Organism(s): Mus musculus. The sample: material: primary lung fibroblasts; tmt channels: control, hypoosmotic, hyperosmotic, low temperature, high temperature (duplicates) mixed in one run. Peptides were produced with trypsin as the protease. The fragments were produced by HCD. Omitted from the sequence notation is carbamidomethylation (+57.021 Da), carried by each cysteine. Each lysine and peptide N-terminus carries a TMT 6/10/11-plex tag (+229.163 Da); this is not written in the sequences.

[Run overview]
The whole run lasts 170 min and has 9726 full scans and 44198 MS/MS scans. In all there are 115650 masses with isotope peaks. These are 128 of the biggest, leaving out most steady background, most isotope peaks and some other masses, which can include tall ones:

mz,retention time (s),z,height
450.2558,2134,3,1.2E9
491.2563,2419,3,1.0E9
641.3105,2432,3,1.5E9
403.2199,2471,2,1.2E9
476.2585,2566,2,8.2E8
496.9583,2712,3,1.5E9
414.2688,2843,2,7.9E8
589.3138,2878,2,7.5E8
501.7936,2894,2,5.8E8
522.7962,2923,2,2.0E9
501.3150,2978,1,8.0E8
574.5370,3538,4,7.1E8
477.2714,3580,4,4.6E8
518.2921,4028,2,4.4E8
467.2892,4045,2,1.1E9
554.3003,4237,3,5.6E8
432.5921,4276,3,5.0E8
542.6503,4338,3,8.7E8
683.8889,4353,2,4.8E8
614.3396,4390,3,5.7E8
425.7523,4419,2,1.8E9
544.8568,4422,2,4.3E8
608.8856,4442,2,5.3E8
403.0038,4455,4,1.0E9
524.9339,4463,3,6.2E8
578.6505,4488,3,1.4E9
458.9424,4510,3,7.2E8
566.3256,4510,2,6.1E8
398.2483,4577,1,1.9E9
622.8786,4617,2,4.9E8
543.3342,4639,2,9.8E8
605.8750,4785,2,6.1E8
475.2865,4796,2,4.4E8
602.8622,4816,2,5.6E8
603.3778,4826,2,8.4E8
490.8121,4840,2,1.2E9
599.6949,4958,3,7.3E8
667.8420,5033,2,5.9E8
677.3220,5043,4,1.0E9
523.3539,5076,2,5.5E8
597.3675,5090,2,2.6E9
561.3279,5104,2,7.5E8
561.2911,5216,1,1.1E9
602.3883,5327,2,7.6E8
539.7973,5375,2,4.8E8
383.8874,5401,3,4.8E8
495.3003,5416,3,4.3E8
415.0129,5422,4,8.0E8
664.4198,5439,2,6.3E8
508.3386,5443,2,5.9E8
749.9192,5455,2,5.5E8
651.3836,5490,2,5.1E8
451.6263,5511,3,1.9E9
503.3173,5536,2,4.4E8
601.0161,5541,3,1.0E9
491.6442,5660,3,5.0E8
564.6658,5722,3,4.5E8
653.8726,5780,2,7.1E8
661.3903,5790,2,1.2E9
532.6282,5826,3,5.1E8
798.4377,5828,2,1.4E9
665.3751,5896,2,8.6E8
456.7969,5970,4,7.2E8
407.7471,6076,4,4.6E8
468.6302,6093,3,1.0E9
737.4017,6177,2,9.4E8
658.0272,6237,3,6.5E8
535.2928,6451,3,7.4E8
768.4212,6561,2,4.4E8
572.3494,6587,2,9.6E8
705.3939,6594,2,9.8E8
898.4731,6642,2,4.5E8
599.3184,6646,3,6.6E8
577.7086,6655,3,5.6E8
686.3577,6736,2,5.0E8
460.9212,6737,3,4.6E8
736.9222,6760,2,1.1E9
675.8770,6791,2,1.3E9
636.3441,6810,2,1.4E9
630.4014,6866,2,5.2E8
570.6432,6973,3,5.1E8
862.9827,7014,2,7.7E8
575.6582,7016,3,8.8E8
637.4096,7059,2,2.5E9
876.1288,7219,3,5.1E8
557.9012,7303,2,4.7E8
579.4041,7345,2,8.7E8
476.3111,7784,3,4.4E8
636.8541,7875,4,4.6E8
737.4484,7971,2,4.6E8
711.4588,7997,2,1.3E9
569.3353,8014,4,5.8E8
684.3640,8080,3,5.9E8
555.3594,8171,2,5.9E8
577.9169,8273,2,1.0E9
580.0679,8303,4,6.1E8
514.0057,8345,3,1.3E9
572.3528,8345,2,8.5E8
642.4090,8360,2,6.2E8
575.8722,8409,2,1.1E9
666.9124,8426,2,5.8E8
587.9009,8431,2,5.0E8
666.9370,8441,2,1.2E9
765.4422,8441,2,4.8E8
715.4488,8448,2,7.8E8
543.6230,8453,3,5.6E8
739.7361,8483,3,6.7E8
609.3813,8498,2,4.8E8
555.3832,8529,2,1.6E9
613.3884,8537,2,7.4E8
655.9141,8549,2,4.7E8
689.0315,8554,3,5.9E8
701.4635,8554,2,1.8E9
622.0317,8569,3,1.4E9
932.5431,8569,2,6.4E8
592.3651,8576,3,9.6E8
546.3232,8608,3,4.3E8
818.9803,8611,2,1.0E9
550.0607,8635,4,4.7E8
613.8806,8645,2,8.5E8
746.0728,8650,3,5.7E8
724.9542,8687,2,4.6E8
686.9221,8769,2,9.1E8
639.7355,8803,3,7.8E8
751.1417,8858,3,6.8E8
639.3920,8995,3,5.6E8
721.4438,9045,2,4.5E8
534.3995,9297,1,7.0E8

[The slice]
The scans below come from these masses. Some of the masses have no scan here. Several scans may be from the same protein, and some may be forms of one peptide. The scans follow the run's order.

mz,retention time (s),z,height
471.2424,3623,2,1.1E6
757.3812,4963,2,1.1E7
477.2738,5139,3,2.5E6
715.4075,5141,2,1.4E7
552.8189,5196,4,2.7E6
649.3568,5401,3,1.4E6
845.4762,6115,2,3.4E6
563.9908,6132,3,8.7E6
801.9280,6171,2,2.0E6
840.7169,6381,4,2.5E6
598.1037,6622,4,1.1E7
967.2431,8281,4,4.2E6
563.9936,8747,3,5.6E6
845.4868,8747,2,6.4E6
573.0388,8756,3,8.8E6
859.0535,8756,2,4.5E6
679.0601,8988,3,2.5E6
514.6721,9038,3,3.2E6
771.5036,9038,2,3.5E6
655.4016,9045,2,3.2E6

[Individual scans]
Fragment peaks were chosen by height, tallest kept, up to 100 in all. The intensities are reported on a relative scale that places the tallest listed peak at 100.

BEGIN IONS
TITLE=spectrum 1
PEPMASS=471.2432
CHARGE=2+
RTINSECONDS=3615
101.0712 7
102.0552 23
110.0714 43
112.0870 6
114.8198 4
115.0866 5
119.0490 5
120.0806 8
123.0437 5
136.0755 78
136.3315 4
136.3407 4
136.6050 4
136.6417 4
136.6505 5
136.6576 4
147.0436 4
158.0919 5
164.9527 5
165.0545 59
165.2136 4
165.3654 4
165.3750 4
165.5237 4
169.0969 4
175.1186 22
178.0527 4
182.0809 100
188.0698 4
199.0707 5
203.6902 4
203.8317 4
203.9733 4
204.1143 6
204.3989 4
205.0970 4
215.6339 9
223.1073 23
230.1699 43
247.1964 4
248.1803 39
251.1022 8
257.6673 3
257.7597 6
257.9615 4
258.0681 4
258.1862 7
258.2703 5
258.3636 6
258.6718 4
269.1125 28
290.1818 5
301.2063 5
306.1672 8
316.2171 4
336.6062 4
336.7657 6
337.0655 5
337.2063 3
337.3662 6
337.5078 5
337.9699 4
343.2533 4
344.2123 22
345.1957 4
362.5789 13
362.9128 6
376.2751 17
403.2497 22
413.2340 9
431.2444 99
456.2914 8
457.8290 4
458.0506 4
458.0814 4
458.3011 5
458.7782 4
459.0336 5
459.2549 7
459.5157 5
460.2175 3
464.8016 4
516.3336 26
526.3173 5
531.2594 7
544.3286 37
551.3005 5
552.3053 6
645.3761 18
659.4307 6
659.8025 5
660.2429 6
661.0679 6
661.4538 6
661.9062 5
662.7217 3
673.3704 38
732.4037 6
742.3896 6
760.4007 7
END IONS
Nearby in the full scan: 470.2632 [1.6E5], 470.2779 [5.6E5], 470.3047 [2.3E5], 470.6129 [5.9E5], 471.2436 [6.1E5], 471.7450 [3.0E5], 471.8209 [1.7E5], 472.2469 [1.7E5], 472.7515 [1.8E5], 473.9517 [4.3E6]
Top hit: none found

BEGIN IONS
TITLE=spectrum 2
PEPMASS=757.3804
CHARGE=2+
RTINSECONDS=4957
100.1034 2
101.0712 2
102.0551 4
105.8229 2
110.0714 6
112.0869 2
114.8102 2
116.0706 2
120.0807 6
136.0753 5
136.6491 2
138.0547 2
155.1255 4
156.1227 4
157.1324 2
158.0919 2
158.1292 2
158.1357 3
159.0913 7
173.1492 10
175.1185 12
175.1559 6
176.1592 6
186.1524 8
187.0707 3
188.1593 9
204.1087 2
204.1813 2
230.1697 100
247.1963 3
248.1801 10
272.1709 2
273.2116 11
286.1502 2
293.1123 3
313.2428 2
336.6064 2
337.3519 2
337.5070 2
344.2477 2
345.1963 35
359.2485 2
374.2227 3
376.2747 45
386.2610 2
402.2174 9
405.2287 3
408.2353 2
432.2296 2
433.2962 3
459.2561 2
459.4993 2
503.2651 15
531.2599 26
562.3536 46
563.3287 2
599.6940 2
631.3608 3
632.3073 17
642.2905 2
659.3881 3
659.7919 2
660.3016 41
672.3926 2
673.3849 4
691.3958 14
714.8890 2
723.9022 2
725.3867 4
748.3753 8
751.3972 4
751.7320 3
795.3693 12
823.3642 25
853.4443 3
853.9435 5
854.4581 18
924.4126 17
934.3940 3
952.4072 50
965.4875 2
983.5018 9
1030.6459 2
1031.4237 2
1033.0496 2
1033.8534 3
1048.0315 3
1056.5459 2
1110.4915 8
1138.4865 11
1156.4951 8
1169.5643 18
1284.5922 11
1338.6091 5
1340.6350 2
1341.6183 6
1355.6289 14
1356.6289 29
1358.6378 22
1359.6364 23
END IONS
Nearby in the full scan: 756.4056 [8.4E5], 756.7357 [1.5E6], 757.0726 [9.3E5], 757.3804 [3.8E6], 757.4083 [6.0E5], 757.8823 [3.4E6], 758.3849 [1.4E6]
Top hit: DGEEYEWK [firm]
Ions assigned:
102.0551 → imm. E
136.0753 → imm. Y
159.0913 → imm. W
187.0707 → int. GE
230.1697 → tag ion
293.1123 → int. EY
345.1963 → b1
359.2485 → y1-NH3
374.2227 → a2
376.2747 → y1
402.2174 → b2
503.2651 → a3
531.2599 → b3
562.3536 → y2
632.3073 → a4
642.2905 → b4-H2O
660.3016 → b4
673.3849 → y3-H2O
691.3958 → y3
748.3753 → p-H2O^2
795.3693 → a5
823.3642 → b5
854.4581 → y4
924.4126 → a6
934.3940 → b6-H2O
952.4072 → b6
965.4875 → y5-H2O
983.5018 → y5
1110.4915 → a7
1138.4865 → b7
1169.5643 → y7

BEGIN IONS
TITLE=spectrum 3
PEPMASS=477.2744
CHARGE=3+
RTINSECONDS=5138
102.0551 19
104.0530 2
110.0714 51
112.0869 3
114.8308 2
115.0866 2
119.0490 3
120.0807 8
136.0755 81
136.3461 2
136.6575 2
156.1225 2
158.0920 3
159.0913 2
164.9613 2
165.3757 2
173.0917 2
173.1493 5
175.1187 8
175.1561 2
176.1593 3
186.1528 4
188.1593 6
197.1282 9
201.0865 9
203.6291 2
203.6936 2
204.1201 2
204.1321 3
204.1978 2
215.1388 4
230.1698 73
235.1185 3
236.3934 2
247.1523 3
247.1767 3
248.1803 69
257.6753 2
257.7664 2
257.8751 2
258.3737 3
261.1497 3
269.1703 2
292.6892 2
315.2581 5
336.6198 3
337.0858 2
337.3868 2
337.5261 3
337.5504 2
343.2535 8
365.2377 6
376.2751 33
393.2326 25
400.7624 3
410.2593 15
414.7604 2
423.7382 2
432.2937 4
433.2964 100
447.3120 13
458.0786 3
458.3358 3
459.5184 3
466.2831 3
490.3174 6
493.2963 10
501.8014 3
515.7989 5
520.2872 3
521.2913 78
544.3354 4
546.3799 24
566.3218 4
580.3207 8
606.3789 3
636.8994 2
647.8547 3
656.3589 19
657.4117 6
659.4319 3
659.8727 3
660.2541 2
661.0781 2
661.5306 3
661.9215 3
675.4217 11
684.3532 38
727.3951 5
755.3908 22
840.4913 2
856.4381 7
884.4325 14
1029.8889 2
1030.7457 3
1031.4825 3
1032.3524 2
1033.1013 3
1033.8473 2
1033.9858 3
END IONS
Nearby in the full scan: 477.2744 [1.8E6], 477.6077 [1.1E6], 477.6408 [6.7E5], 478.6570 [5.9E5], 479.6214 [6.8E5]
Top hit: YQYAELGK [firm]
Ions assigned:
102.0551 → imm. E
136.0755 → imm. Y
173.0917 → int. AE-CO
201.0865 → int. AE
230.1698 → tag ion
365.2377 → a1
376.2751 → y1
393.2326 → b1
433.2964 → y2
493.2963 → a2
521.2913 → b2
546.3799 → y3
656.3589 → a3
657.4117 → y4-H2O
675.4217 → y4
684.3532 → b3
727.3951 → a4
755.3908 → b4
856.4381 → a5
884.4325 → b5

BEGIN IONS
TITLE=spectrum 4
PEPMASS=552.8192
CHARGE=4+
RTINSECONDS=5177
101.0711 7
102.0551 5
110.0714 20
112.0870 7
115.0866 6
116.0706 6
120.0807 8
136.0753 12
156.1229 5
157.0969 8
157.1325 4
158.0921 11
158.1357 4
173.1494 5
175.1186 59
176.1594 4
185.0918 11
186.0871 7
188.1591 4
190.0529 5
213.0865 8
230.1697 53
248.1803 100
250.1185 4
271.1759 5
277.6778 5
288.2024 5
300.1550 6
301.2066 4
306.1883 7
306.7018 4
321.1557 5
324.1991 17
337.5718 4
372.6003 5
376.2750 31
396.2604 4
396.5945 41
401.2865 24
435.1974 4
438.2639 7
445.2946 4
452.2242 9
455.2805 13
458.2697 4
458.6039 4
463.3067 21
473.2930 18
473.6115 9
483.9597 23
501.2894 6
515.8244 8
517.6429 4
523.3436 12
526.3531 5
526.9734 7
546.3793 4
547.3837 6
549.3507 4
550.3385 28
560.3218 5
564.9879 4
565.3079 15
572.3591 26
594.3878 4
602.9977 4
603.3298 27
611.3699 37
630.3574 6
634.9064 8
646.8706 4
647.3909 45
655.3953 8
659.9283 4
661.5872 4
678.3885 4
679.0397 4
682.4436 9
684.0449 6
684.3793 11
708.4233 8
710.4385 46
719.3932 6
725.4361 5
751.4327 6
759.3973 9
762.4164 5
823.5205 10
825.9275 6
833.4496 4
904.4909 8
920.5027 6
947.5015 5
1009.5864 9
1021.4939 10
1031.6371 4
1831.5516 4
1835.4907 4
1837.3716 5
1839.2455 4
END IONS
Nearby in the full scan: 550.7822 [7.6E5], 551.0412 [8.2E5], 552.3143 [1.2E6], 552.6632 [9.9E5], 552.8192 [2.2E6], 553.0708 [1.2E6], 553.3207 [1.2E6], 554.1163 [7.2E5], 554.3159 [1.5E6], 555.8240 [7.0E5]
Top hit: KKQDFDENDILR [firm]
Ions assigned:
101.0711 → imm. Q
102.0551 → imm. E
112.0870 → imm. R-NH3
120.0807 → imm. F
158.0921 → y1-NH3
175.1186 → y1
230.1697 → tag ion
271.1759 → y2-NH3
288.2024 → y2
396.5945 → b4^3
401.2865 → y3
483.9597 → b6^3
526.9734 → b7^3
564.9879 → b8^3
594.3878 → b4^2
603.3298 → b9^3
630.3574 → y5
725.4361 → b6^2
759.3973 → y6
904.4909 → b9^2
1021.4939 → y8

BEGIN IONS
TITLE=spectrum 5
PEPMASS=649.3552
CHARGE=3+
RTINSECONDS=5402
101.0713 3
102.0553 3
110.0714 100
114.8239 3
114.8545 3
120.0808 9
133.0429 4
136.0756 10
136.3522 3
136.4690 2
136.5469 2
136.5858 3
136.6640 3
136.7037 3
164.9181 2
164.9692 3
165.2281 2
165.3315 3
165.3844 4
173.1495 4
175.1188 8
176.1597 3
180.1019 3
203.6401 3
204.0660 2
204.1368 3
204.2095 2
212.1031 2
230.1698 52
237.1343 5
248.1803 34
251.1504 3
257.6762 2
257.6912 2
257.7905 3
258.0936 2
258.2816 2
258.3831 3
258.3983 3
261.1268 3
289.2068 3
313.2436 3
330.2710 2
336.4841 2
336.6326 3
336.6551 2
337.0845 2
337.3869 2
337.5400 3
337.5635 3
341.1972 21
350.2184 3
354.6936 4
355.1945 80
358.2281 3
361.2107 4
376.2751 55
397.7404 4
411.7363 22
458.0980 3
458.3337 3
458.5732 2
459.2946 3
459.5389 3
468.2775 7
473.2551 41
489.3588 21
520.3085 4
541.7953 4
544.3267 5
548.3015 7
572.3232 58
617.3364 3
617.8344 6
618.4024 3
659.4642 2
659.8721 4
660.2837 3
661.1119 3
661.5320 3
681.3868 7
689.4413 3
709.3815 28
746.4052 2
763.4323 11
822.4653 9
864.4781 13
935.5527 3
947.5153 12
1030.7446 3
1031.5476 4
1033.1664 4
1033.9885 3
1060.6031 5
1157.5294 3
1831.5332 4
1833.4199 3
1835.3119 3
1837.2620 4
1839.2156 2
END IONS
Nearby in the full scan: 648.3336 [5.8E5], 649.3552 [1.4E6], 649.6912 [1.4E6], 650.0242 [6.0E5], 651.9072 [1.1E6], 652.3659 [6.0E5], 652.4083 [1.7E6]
Top hit: QDVHLLM(+15.99)TNCIK [firm]
Ions assigned:
101.0713 → imm. Q
110.0714 → imm. H
133.0429 → imm. C(cam)
230.1698 → tag ion
237.1343 → int. VH
251.1504 → int. HL
261.1268 → int. LM(+15.99)
350.2184 → int. VHL
355.1945 → b4^2
358.2281 → b1
376.2751 → y1
411.7363 → b5^2
468.2775 → b6^2
473.2551 → b2
489.3588 → y2
541.7953 → b7^2
544.3267 → a3
572.3232 → b3
681.3868 → a4
709.3815 → b4
746.4052 → y4-NH3
763.4323 → y4
822.4653 → b5
864.4781 → y5
935.5527 → b6
947.5153 → y6-CH4SO
1060.6031 → y7-CH4SO

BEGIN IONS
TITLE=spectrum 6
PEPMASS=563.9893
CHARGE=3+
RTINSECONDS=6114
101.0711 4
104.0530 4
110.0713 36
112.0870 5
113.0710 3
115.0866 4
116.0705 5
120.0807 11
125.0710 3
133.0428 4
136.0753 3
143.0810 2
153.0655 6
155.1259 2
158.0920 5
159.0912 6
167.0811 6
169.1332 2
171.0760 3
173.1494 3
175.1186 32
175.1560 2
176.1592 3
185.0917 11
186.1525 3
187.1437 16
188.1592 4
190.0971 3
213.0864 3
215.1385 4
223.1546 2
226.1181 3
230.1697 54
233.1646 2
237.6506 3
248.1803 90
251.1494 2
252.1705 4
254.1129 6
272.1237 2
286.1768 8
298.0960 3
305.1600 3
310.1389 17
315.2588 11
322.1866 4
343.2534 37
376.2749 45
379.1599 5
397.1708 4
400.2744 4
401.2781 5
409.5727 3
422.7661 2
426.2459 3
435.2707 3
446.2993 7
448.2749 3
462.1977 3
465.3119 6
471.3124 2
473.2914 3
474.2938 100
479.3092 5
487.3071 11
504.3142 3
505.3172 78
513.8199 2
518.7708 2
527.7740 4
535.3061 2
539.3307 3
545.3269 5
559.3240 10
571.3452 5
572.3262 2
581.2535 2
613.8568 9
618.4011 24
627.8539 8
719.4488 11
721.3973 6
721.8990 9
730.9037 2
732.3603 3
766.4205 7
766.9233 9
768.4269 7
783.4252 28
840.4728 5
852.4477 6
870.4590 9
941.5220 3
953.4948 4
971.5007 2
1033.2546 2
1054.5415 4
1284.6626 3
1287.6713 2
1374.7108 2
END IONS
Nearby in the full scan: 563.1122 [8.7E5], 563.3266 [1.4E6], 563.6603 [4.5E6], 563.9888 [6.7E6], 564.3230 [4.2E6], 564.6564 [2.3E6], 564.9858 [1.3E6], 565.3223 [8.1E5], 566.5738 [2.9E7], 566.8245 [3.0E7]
Top hit: LMPPDSTTIEK [firm]
Ions assigned:
104.0530 → imm. M
185.0917 → int. PD-CO
187.1437 → int. TI-CO
213.0864 → int. PD
215.1385 → int. TI
230.1697 → tag ion
310.1389 → int. PPD
315.2588 → a1
343.2534 → b1
376.2749 → y1
397.1708 → int. PPDS
446.2993 → a2
474.2938 → b2
487.3071 → y2-H2O
505.3172 → y2
571.3452 → b3
618.4011 → y3
719.4488 → y4
783.4252 → b5
852.4477 → b6-H2O
870.4590 → b6
953.4948 → b7-H2O
971.5007 → b7
1054.5415 → b8-H2O

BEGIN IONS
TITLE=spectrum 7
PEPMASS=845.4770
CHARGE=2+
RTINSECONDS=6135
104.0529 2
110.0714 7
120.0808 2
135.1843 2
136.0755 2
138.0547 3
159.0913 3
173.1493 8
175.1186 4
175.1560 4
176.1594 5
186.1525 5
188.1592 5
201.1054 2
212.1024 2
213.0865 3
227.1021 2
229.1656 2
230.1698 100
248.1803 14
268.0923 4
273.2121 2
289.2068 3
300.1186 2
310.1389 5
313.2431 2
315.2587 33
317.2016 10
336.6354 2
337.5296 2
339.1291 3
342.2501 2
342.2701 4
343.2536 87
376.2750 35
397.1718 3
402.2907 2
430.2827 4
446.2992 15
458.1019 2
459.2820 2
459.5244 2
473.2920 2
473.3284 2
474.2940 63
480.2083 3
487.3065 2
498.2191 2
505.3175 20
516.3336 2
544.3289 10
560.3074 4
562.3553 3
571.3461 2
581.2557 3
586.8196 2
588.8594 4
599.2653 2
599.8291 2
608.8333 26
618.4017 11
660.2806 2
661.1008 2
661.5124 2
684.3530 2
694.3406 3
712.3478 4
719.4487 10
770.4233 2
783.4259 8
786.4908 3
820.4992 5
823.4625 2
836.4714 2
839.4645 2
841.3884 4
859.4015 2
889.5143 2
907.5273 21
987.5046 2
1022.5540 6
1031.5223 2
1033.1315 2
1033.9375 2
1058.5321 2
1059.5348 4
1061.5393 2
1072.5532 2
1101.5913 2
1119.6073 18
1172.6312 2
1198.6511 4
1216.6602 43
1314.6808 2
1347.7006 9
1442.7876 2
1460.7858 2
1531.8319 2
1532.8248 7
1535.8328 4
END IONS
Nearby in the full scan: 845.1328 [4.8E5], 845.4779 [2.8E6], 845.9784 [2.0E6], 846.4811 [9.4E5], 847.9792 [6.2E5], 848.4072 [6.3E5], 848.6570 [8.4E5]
Same neutral mass as scan 6, in a different charge state and at about the same time. Shared peaks include that scan's b1, b2, b3, b5, y1, y2, y3 and y4.
Top hit: LMPPDSTTIEK [firm]
Ions assigned:
104.0529 → imm. M
213.0865 → int. PD
230.1698 → tag ion
300.1186 → int. PDS
310.1389 → int. PPD
315.2587 → a1
343.2536 → b1
376.2750 → y1
397.1718 → int. PPDS
446.2992 → a2
474.2940 → b2
487.3065 → y2-H2O
498.2191 → int. PPDST
505.3175 → y2
560.3074 → y8^2
571.3461 → b3
599.2653 → int. PPDSTT
599.8291 → y9-H2O^2
608.8333 → y9^2
618.4017 → y3
719.4487 → y4
783.4259 → b5
820.4992 → y5
836.4714 → p-H2O^2
889.5143 → y6-H2O
907.5273 → y6
1022.5540 → y7
1072.5532 → b8
1101.5913 → y8-H2O
1119.6073 → y8
1198.6511 → y9-H2O
1216.6602 → y9
1314.6808 → b10
1347.7006 → y10

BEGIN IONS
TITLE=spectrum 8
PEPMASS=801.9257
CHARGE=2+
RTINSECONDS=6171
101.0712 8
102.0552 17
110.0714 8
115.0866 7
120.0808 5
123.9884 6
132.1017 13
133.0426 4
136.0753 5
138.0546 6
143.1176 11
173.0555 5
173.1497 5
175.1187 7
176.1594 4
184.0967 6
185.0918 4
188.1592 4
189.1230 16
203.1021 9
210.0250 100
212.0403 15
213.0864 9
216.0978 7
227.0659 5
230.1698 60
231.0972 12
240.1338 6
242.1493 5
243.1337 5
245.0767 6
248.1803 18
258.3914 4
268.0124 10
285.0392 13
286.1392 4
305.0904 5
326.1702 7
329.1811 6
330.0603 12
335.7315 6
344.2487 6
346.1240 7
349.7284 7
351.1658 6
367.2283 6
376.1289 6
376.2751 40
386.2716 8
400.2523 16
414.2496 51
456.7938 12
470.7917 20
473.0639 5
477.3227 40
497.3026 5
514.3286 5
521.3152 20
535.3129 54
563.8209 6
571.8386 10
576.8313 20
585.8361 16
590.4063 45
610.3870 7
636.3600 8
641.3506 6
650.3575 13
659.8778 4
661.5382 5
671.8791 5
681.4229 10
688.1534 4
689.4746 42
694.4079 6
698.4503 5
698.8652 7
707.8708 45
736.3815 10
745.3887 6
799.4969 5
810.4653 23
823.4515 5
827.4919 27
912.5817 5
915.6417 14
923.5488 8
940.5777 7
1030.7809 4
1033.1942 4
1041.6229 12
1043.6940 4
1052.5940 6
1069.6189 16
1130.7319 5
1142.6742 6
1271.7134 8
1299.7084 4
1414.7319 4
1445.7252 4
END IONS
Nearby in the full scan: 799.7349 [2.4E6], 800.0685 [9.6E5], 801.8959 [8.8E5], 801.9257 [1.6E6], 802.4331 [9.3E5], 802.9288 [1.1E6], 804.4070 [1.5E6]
Top hit: RQLAELETEDGL [firm]
Ions assigned:
101.0712 → imm. Q
102.0552 → imm. E
132.1017 → y1
189.1230 → y2
230.1698 → tag ion
286.1392 → y3-H2O
346.1240 → int. TED
386.2716 → b1
470.7917 → b6^2
497.3026 → b2-NH3
514.3286 → b2
535.3129 → b7^2
576.8313 → b8-H2O^2
585.8361 → b8^2
610.3870 → b3-NH3
641.3506 → b9-H2O^2
650.3575 → b9^2
681.4229 → b4-NH3
698.4503 → b4
698.8652 → b10-H2O^2
707.8708 → b10^2
736.3815 → b11^2
799.4969 → a5
810.4653 → b5-NH3
827.4919 → b5
912.5817 → a6
923.5488 → b6-NH3
940.5777 → b6
1041.6229 → a7
1052.5940 → b7-NH3
1069.6189 → b7
1271.7134 → a9
1299.7084 → b9
1414.7319 → b10

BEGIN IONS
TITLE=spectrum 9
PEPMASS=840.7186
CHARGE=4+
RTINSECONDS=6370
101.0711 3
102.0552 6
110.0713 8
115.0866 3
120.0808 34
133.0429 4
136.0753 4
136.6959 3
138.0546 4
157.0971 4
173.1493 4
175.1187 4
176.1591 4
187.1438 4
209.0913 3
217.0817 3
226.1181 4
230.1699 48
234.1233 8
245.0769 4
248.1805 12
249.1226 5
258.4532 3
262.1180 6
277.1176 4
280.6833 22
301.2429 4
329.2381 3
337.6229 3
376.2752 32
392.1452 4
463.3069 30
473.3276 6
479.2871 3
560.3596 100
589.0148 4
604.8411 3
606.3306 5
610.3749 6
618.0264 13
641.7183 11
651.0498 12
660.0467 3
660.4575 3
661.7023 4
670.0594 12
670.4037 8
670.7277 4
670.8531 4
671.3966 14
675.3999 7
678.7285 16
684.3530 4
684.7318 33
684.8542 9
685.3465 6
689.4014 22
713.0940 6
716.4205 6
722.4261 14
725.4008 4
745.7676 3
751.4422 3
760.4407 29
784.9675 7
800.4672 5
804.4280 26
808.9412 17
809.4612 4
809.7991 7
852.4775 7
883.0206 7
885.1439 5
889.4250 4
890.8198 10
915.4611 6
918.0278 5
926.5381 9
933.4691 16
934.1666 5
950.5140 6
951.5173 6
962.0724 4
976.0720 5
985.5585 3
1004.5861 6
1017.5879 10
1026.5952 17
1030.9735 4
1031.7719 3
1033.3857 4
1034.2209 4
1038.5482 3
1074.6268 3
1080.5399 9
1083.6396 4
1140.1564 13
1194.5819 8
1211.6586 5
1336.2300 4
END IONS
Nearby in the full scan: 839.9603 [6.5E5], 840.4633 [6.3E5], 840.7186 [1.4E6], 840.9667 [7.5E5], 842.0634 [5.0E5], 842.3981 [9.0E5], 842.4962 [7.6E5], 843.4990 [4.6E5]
Top hit: VTRPNTSPEKPVSVTINFEDEPSK as its M+1 isotope [firm]
Ions assigned:
102.0552 → imm. E
120.0808 → imm. F
217.0817 → int. ED-CO
230.1699 → tag ion
234.1233 → int. NF-CO
245.0769 → int. ED
249.1226 → int. FE-CO
262.1180 → int. NF
277.1176 → int. FE
280.6833 → y3^2
301.2429 → a1
329.2381 → b1
376.2752 → y1
392.1452 → int. FED
463.3069 → y2
560.3596 → y3
589.0148 → b12^3
606.3306 → b9^2
618.0264 → b13^3
651.0498 → b14^3
671.3966 → y4-H2O
684.7318 → b15^3
689.4014 → y4
722.4261 → b16^3
760.4407 → b17^3
784.9675 → b10^2
804.4280 → y5
809.4612 → b18^3
809.7991 → b18^3 13C
852.4775 → b19^3
883.0206 → b12^2
890.8198 → b20^3
915.4611 → y6-H2O
918.0278 → b13-NH3^2
926.5381 → b13^2
933.4691 → y6
976.0720 → b14^2
985.5585 → b7
1017.5879 → b15-H2O^2
1026.5952 → b15^2
1074.6268 → b16-NH3^2
1080.5399 → y7
1140.1564 → b17^2
1194.5819 → y8
1211.6586 → b9

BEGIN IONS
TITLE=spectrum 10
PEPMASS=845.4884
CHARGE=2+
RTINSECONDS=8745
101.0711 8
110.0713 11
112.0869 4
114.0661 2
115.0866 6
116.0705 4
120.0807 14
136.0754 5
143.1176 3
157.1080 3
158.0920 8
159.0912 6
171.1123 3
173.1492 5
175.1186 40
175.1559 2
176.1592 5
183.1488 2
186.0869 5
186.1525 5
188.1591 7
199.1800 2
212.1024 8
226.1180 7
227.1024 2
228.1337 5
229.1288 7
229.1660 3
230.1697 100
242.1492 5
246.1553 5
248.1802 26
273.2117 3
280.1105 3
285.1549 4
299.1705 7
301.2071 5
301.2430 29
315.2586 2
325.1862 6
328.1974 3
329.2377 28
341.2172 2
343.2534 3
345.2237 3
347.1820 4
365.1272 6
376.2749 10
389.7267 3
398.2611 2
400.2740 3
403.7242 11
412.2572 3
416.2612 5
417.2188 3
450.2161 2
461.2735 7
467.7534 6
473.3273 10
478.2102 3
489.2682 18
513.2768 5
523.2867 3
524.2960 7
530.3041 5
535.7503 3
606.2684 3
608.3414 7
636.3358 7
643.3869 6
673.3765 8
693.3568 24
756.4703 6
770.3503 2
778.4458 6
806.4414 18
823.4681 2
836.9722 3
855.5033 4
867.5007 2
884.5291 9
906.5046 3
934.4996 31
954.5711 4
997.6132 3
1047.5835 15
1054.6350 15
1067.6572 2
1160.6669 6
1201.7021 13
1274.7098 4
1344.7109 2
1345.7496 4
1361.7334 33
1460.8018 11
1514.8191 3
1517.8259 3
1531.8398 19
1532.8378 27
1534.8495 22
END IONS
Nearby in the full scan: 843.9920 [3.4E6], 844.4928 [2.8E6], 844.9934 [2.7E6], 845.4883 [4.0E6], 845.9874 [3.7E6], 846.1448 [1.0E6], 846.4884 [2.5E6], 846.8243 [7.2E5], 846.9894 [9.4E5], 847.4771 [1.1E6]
Top hit: VCFGIQLLNAVAR [firm]
Ions assigned:
101.0711 → imm. Q
112.0869 → imm. R-NH3
120.0807 → imm. F
143.1176 → int. GI-CO
157.1080 → y1-H2O
158.0920 → y1-NH3
171.1123 → int. GI
175.1186 → y1
186.0869 → int. NA
228.1337 → int. LN
229.1288 → y2-NH3
230.1697 → tag ion
242.1492 → int. IQ
246.1553 → y2
285.1549 → int. NAV
299.1705 → int. GIQ
301.2430 → a1
328.1974 → y3-NH3
329.2377 → b1
341.2172 → int. LLN
345.2237 → y3
365.1272 → int. CFG
412.2572 → int. GIQL
416.2612 → y4
461.2735 → a2
478.2102 → int. CFGI
489.2682 → b2
513.2768 → y5-NH3
530.3041 → y5
608.3414 → a3
636.3358 → b3
643.3869 → y6
693.3568 → b4
756.4703 → y7
778.4458 → a5
806.4414 → b5
836.9722 → p-NH3^2
867.5007 → y8-NH3
884.5291 → y8
906.5046 → a6
934.4996 → b6
997.6132 → y9
1047.5835 → b7
1054.6350 → y10
1160.6669 → b8
1201.7021 → y11
1274.7098 → b9
1344.7109 → y12-NH3
1345.7496 → b10
1361.7334 → y12

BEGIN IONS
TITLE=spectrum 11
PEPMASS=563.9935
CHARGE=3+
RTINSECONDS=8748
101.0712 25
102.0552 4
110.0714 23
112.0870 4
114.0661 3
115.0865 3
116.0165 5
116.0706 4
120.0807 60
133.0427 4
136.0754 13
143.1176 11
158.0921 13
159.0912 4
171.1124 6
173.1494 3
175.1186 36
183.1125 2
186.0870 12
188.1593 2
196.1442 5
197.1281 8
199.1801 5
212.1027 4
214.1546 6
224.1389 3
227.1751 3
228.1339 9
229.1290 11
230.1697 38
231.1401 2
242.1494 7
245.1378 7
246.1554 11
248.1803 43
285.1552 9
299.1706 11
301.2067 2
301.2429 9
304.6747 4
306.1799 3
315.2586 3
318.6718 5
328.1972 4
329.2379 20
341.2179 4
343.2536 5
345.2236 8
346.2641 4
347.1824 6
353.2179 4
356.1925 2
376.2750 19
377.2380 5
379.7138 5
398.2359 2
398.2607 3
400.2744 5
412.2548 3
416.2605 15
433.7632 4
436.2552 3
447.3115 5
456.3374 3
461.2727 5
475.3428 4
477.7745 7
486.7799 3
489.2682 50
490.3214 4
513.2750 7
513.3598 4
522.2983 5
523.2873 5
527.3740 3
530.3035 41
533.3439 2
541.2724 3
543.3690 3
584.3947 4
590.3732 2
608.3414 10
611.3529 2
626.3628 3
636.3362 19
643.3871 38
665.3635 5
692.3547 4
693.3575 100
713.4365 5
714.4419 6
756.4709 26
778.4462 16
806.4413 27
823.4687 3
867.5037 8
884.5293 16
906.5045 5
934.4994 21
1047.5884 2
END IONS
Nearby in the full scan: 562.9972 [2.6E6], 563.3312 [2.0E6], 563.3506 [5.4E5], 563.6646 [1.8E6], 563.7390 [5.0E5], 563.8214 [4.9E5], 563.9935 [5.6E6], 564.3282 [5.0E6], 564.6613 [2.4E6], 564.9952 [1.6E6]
Same neutral mass as scan 10, in a different charge state and at about the same time. Recurring here: scan 10's y1, y2, y3, y4, y5, y6, y7 and y8.
Top hit: VCFGIQLLNAVAR [firm]
Ions assigned:
101.0712 → imm. Q
112.0870 → imm. R-NH3
120.0807 → imm. F
133.0427 → imm. C(cam)
143.1176 → int. GI-CO
158.0921 → y1-NH3
171.1124 → int. GI
175.1186 → y1
186.0870 → int. NA
199.1801 → int. LL-CO
214.1546 → int. IQ-CO
227.1751 → int. LL
228.1339 → int. LN
229.1290 → y2-NH3
230.1697 → tag ion
242.1494 → int. IQ
246.1554 → y2
285.1552 → int. NAV
299.1706 → int. GIQ
301.2429 → a1
328.1972 → y3-NH3
329.2379 → b1
341.2179 → int. LLN
345.2236 → y3
356.1925 → int. NAVA
398.2359 → int. LNAV
412.2548 → int. GIQL
416.2605 → y4
461.2727 → a2
489.2682 → b2
513.2750 → y5-NH3
530.3035 → y5
608.3414 → a3
626.3628 → y6-NH3
636.3362 → b3
643.3871 → y6
665.3635 → a4
693.3575 → b4
756.4709 → y7
778.4462 → a5
806.4413 → b5
867.5037 → y8-NH3
884.5293 → y8
906.5045 → a6
934.4994 → b6
1047.5884 → b7

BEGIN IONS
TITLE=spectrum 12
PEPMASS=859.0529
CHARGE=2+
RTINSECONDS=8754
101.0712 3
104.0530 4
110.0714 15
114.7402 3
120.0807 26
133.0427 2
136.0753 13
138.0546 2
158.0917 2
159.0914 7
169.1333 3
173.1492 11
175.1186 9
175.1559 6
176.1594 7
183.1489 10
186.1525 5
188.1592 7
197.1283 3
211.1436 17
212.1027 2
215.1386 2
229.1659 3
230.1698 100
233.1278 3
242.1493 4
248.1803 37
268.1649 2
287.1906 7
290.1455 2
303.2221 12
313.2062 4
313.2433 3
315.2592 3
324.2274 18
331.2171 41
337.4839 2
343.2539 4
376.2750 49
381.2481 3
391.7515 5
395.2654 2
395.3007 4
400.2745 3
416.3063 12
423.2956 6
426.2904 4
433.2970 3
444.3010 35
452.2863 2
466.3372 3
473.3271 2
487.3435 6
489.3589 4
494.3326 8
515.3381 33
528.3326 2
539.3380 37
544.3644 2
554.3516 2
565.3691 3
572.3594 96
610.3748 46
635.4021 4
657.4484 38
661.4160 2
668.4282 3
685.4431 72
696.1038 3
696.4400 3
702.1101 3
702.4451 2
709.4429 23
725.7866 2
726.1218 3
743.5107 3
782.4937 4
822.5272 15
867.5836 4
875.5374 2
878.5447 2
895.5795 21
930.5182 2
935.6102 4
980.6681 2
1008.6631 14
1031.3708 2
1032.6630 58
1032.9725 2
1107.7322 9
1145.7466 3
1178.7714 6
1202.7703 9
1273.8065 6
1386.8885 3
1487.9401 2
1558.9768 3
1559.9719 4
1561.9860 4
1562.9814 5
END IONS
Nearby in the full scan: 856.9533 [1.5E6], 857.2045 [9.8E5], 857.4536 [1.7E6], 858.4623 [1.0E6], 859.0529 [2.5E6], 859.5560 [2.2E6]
Top hit: TLAGLPLLVAYK [firm]
Ions assigned:
136.0753 → imm. Y
183.1489 → int. LP-CO
211.1436 → int. LP
230.1698 → tag ion
242.1493 → int. LAG
268.1649 → int. GLP
303.2221 → a1
324.2274 → int. LPL
331.2171 → b1
376.2750 → y1
381.2481 → int. GLPL
416.3063 → a2
423.2956 → int. PLLV
426.2904 → b2-H2O
444.3010 → b2
487.3435 → a3
494.3326 → int. PLLVA
515.3381 → b3
539.3380 → y2
544.3644 → a4
554.3516 → b4-H2O
572.3594 → b4
610.3748 → y3
657.4484 → a5
685.4431 → b5
709.4429 → y4
782.4937 → b6
822.5272 → y5
867.5836 → a7
895.5795 → b7
935.6102 → y6
980.6681 → a8
1008.6631 → b8
1032.6630 → y7
1107.7322 → b9
1145.7466 → y8
1178.7714 → b10
1202.7703 → y9
1273.8065 → y10
1386.8885 → y11

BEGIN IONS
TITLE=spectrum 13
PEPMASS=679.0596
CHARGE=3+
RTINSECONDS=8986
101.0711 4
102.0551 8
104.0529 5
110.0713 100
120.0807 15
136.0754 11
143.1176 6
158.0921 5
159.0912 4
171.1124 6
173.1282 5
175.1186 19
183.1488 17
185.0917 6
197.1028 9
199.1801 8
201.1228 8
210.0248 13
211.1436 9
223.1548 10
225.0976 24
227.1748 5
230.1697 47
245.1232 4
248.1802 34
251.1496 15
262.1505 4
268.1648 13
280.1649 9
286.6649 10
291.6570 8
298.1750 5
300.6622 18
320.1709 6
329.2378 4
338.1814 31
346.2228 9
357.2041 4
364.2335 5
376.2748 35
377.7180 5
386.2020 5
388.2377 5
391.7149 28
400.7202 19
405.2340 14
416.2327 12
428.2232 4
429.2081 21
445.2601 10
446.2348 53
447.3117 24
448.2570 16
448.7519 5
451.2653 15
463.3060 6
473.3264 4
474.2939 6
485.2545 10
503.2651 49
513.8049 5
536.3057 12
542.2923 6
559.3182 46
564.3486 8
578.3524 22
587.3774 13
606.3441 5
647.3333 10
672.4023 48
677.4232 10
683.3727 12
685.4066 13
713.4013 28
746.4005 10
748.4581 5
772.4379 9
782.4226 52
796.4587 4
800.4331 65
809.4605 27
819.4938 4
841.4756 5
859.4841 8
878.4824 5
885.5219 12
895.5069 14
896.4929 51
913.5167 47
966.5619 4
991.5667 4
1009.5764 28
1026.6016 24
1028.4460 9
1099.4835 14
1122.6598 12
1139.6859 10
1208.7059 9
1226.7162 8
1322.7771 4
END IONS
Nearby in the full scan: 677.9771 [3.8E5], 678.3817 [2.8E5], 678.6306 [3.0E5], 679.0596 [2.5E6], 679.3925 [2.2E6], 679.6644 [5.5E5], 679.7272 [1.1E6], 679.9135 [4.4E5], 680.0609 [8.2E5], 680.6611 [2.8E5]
Top hit: GESPLSLLLSHLLPSSR [firm]
Ions assigned:
102.0551 → imm. E
110.0713 → imm. H
158.0921 → y1-NH3
173.1282 → int. LS-CO
175.1186 → y1
183.1488 → int. PL-CO
185.0917 → int. SP
197.1028 → int. SH-CO
199.1801 → int. LL-CO
201.1228 → int. LS
211.1436 → int. PL
223.1548 → int. HL-CO
225.0976 → int. SH
227.1748 → int. LL
230.1697 → tag ion
245.1232 → y2-NH3
251.1496 → int. HL
262.1505 → y2
280.1649 → y5^2
298.1750 → int. SPL
320.1709 → int. LSH-H2O
338.1814 → int. LSH
364.2335 → int. HLL
388.2377 → a2
405.2340 → y7^2
416.2327 → b2
428.2232 → y4-H2O
429.2081 → y4-NH3
446.2348 → y4
448.7519 → y8^2
451.2653 → int. LLSH
485.2545 → b3-H2O
503.2651 → b3
542.2923 → y5-NH3
559.3182 → y5
672.4023 → y6
685.4066 → a5
713.4013 → b5
772.4379 → a6
782.4226 → b6-H2O
800.4331 → b6
809.4605 → y7
878.4824 → y8-H2O
885.5219 → a7
895.5069 → b7-H2O
896.4929 → y8
913.5167 → b7
991.5667 → y9-H2O
1009.5764 → y9
1026.6016 → b8
1122.6598 → y10
1139.6859 → b9
1208.7059 → b10-H2O
1226.7162 → b10
1322.7771 → y12

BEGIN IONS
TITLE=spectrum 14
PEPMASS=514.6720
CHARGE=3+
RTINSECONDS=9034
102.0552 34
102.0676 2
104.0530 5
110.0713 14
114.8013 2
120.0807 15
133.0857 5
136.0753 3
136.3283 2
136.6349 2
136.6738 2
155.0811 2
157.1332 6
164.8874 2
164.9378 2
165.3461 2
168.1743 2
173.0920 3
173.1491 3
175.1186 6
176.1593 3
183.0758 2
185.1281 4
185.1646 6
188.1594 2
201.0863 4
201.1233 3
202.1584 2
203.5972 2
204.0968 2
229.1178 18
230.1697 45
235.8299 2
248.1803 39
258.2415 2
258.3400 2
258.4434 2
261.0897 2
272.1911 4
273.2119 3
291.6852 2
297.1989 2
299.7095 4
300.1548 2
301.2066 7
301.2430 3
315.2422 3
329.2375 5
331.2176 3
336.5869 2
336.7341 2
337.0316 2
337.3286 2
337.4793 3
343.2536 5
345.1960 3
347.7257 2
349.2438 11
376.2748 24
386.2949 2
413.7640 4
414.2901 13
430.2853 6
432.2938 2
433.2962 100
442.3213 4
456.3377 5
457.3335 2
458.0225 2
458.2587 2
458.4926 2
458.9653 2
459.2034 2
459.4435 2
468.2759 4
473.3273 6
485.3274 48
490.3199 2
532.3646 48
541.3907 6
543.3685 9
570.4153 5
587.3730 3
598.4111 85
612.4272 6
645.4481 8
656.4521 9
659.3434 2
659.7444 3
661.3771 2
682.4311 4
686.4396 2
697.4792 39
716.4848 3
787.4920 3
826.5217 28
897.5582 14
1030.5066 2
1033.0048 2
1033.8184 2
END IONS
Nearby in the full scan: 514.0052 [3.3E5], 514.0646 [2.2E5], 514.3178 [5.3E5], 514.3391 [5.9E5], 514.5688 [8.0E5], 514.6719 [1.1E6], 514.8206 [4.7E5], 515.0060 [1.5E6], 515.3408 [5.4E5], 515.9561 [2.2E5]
Top hit: ALAIVEALVGK [firm]
Ions assigned:
102.0552 → imm. E
157.1332 → int. LA-CO
173.0920 → int. EA-CO
183.0758 → int. EA-H2O
185.1281 → int. LA
201.0863 → int. EA
201.1233 → int. VE-CO
229.1178 → int. VE
230.1697 → tag ion
273.2119 → a1
300.1548 → int. VEA
301.2066 → b1
376.2748 → y1
386.2949 → a2
414.2901 → b2
433.2962 → y2
457.3335 → a3
485.3274 → b3
532.3646 → y3
570.4153 → a4
598.4111 → b4
645.4481 → y4
697.4792 → b5
716.4848 → y5
826.5217 → b6
897.5582 → b7

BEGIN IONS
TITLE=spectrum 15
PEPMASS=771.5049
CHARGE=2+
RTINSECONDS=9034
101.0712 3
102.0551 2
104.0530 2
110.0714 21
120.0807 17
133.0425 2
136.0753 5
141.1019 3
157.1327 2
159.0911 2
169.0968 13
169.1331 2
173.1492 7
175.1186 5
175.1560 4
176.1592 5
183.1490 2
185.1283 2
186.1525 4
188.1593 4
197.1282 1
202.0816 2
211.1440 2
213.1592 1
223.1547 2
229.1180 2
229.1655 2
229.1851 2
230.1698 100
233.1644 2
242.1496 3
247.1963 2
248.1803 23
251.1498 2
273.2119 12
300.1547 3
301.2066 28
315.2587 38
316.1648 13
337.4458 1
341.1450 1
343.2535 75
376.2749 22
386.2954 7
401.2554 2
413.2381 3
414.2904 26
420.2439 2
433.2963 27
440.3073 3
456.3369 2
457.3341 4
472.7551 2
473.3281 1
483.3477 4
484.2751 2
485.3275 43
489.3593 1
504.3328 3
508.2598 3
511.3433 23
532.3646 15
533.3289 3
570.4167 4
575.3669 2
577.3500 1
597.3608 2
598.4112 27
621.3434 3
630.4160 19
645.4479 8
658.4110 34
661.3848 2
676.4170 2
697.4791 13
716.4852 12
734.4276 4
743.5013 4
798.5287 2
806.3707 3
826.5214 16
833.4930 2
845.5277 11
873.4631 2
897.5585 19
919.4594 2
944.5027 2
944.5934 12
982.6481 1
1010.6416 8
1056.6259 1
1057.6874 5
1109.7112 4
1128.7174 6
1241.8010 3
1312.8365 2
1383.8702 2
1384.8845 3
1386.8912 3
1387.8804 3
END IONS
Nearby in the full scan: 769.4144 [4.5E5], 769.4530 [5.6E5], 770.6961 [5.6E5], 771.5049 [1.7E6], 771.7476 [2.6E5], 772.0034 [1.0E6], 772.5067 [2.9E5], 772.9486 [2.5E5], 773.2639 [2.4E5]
Same neutral mass as scan 14, at another charge and at about the same time. Recurring here: scan 14's b5, b6, b7, y1, y2, y3, y4 and y5.
Top hit: ALAIVEALVGK [firm]
Ions assigned:
102.0551 → imm. E
230.1698 → tag ion
273.2119 → a1
300.1547 → int. VEA
301.2066 → b1
376.2749 → y1
386.2954 → a2
413.2381 → int. AIVE
414.2904 → b2
433.2963 → y2
457.3341 → a3
485.3275 → b3
532.3646 → y3
570.4167 → a4
598.4112 → b4
645.4479 → y4
697.4791 → b5
716.4852 → y5
798.5287 → a6
826.5214 → b6
845.5277 → y6
897.5585 → b7
944.5934 → y7
982.6481 → a8
1010.6416 → b8
1057.6874 → y8
1109.7112 → b9
1128.7174 → y9
1241.8010 → y10

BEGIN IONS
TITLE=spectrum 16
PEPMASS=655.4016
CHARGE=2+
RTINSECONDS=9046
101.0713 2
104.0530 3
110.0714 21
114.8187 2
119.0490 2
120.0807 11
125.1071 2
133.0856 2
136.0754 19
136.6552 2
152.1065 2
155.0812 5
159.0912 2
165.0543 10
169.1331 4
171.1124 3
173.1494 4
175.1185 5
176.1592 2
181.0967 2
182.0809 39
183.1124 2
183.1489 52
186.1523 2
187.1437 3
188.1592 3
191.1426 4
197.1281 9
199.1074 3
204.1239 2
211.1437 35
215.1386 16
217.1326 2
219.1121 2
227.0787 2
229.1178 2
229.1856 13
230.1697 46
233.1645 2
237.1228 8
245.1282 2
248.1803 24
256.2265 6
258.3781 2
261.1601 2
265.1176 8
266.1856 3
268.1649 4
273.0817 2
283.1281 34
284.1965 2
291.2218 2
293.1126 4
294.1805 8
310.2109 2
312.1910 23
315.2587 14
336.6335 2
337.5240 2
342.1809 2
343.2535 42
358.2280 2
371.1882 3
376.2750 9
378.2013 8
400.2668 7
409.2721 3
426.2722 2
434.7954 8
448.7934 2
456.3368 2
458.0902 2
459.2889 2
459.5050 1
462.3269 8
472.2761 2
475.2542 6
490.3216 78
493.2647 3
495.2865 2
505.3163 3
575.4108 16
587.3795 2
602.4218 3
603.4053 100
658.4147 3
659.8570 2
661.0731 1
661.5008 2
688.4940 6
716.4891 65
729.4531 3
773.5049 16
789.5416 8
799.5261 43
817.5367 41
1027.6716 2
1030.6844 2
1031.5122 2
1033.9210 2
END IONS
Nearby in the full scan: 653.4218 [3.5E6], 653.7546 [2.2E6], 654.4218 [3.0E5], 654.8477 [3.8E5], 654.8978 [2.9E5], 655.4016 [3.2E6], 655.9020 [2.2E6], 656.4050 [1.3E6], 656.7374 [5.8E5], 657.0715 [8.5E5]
Top hit: LFILTPLTY [firm]
Ions assigned:
120.0807 → imm. F
136.0754 → imm. Y
171.1124 → int. TP-CO
181.0967 → int. TP-H2O
182.0809 → y1
183.1489 → int. PL-CO
187.1437 → int. LT-CO
197.1281 → int. LT-H2O
199.1074 → int. TP
211.1437 → int. PL
215.1386 → int. LT
230.1697 → tag ion
233.1645 → int. FI-CO
261.1601 → int. FI
265.1176 → y2-H2O
283.1281 → y2
294.1805 → int. LTP-H2O
312.1910 → int. LTP
315.2587 → a1
343.2535 → b1
378.2013 → y3-H2O
462.3269 → a2
475.2542 → y4-H2O
490.3216 → b2
493.2647 → y4
575.4108 → a3
603.4053 → b3
688.4940 → a4
716.4891 → b4
789.5416 → a5
799.5261 → b5-H2O
817.5367 → b5
1027.6716 → b7

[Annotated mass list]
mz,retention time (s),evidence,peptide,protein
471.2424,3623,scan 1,unknown,-
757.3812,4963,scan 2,DGEEYEWK,Slc4a7
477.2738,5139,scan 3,YQYAELGK,Usp9x
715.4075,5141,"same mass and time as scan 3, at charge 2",YQYAELGK,Usp9x
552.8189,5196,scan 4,KKQDFDENDILR,Eif5b
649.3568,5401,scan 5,QDVHLLM(+15.99)TNCIK,Ap1g1
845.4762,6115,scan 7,LMPPDSTTIEK,Usp9x
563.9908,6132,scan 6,LMPPDSTTIEK,Usp9x
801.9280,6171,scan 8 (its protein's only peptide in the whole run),RQLAELETEDGL,Mtmr9 (rests on one peptide)
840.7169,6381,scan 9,VTRPNTSPEKPVSVTINFEDEPSK as its M+1 isotope,Slc4a7
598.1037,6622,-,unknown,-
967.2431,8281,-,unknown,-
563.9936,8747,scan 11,VCFGIQLLNAVAR,Mgll
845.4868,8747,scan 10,VCFGIQLLNAVAR,Mgll
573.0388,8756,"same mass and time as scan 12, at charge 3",TLAGLPLLVAYK,Eif5b
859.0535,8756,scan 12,TLAGLPLLVAYK,Eif5b
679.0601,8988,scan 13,GESPLSLLLSHLLPSSR,Slc4a7
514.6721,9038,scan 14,ALAIVEALVGK,Park7
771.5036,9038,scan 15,ALAIVEALVGK,Park7
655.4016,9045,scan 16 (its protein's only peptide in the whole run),LFILTPLTY,Mon1a (rests on one peptide)

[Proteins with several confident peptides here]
- Scans 2, 9 and 13: 3 peptides of Anion exchange protein (Slc4a7, J9RV59). These scans cover residues 128-135, 279-295 and 1222-1245 of its 1254 residues.
- Scans 3, 6 and 7: 2 peptides of Ubiquitin carboxyl-terminal hydrolase 9X (Usp9x, P70398). These scans cover residues 1046-1056 and 2220-2227 of its 2559 residues.
- Scans 4 and 12: 2 peptides of Eukaryotic translation initiation factor 5B (Eif5b, Q05D44). These scans cover residues 49-60 and 937-948 of its 1216 residues.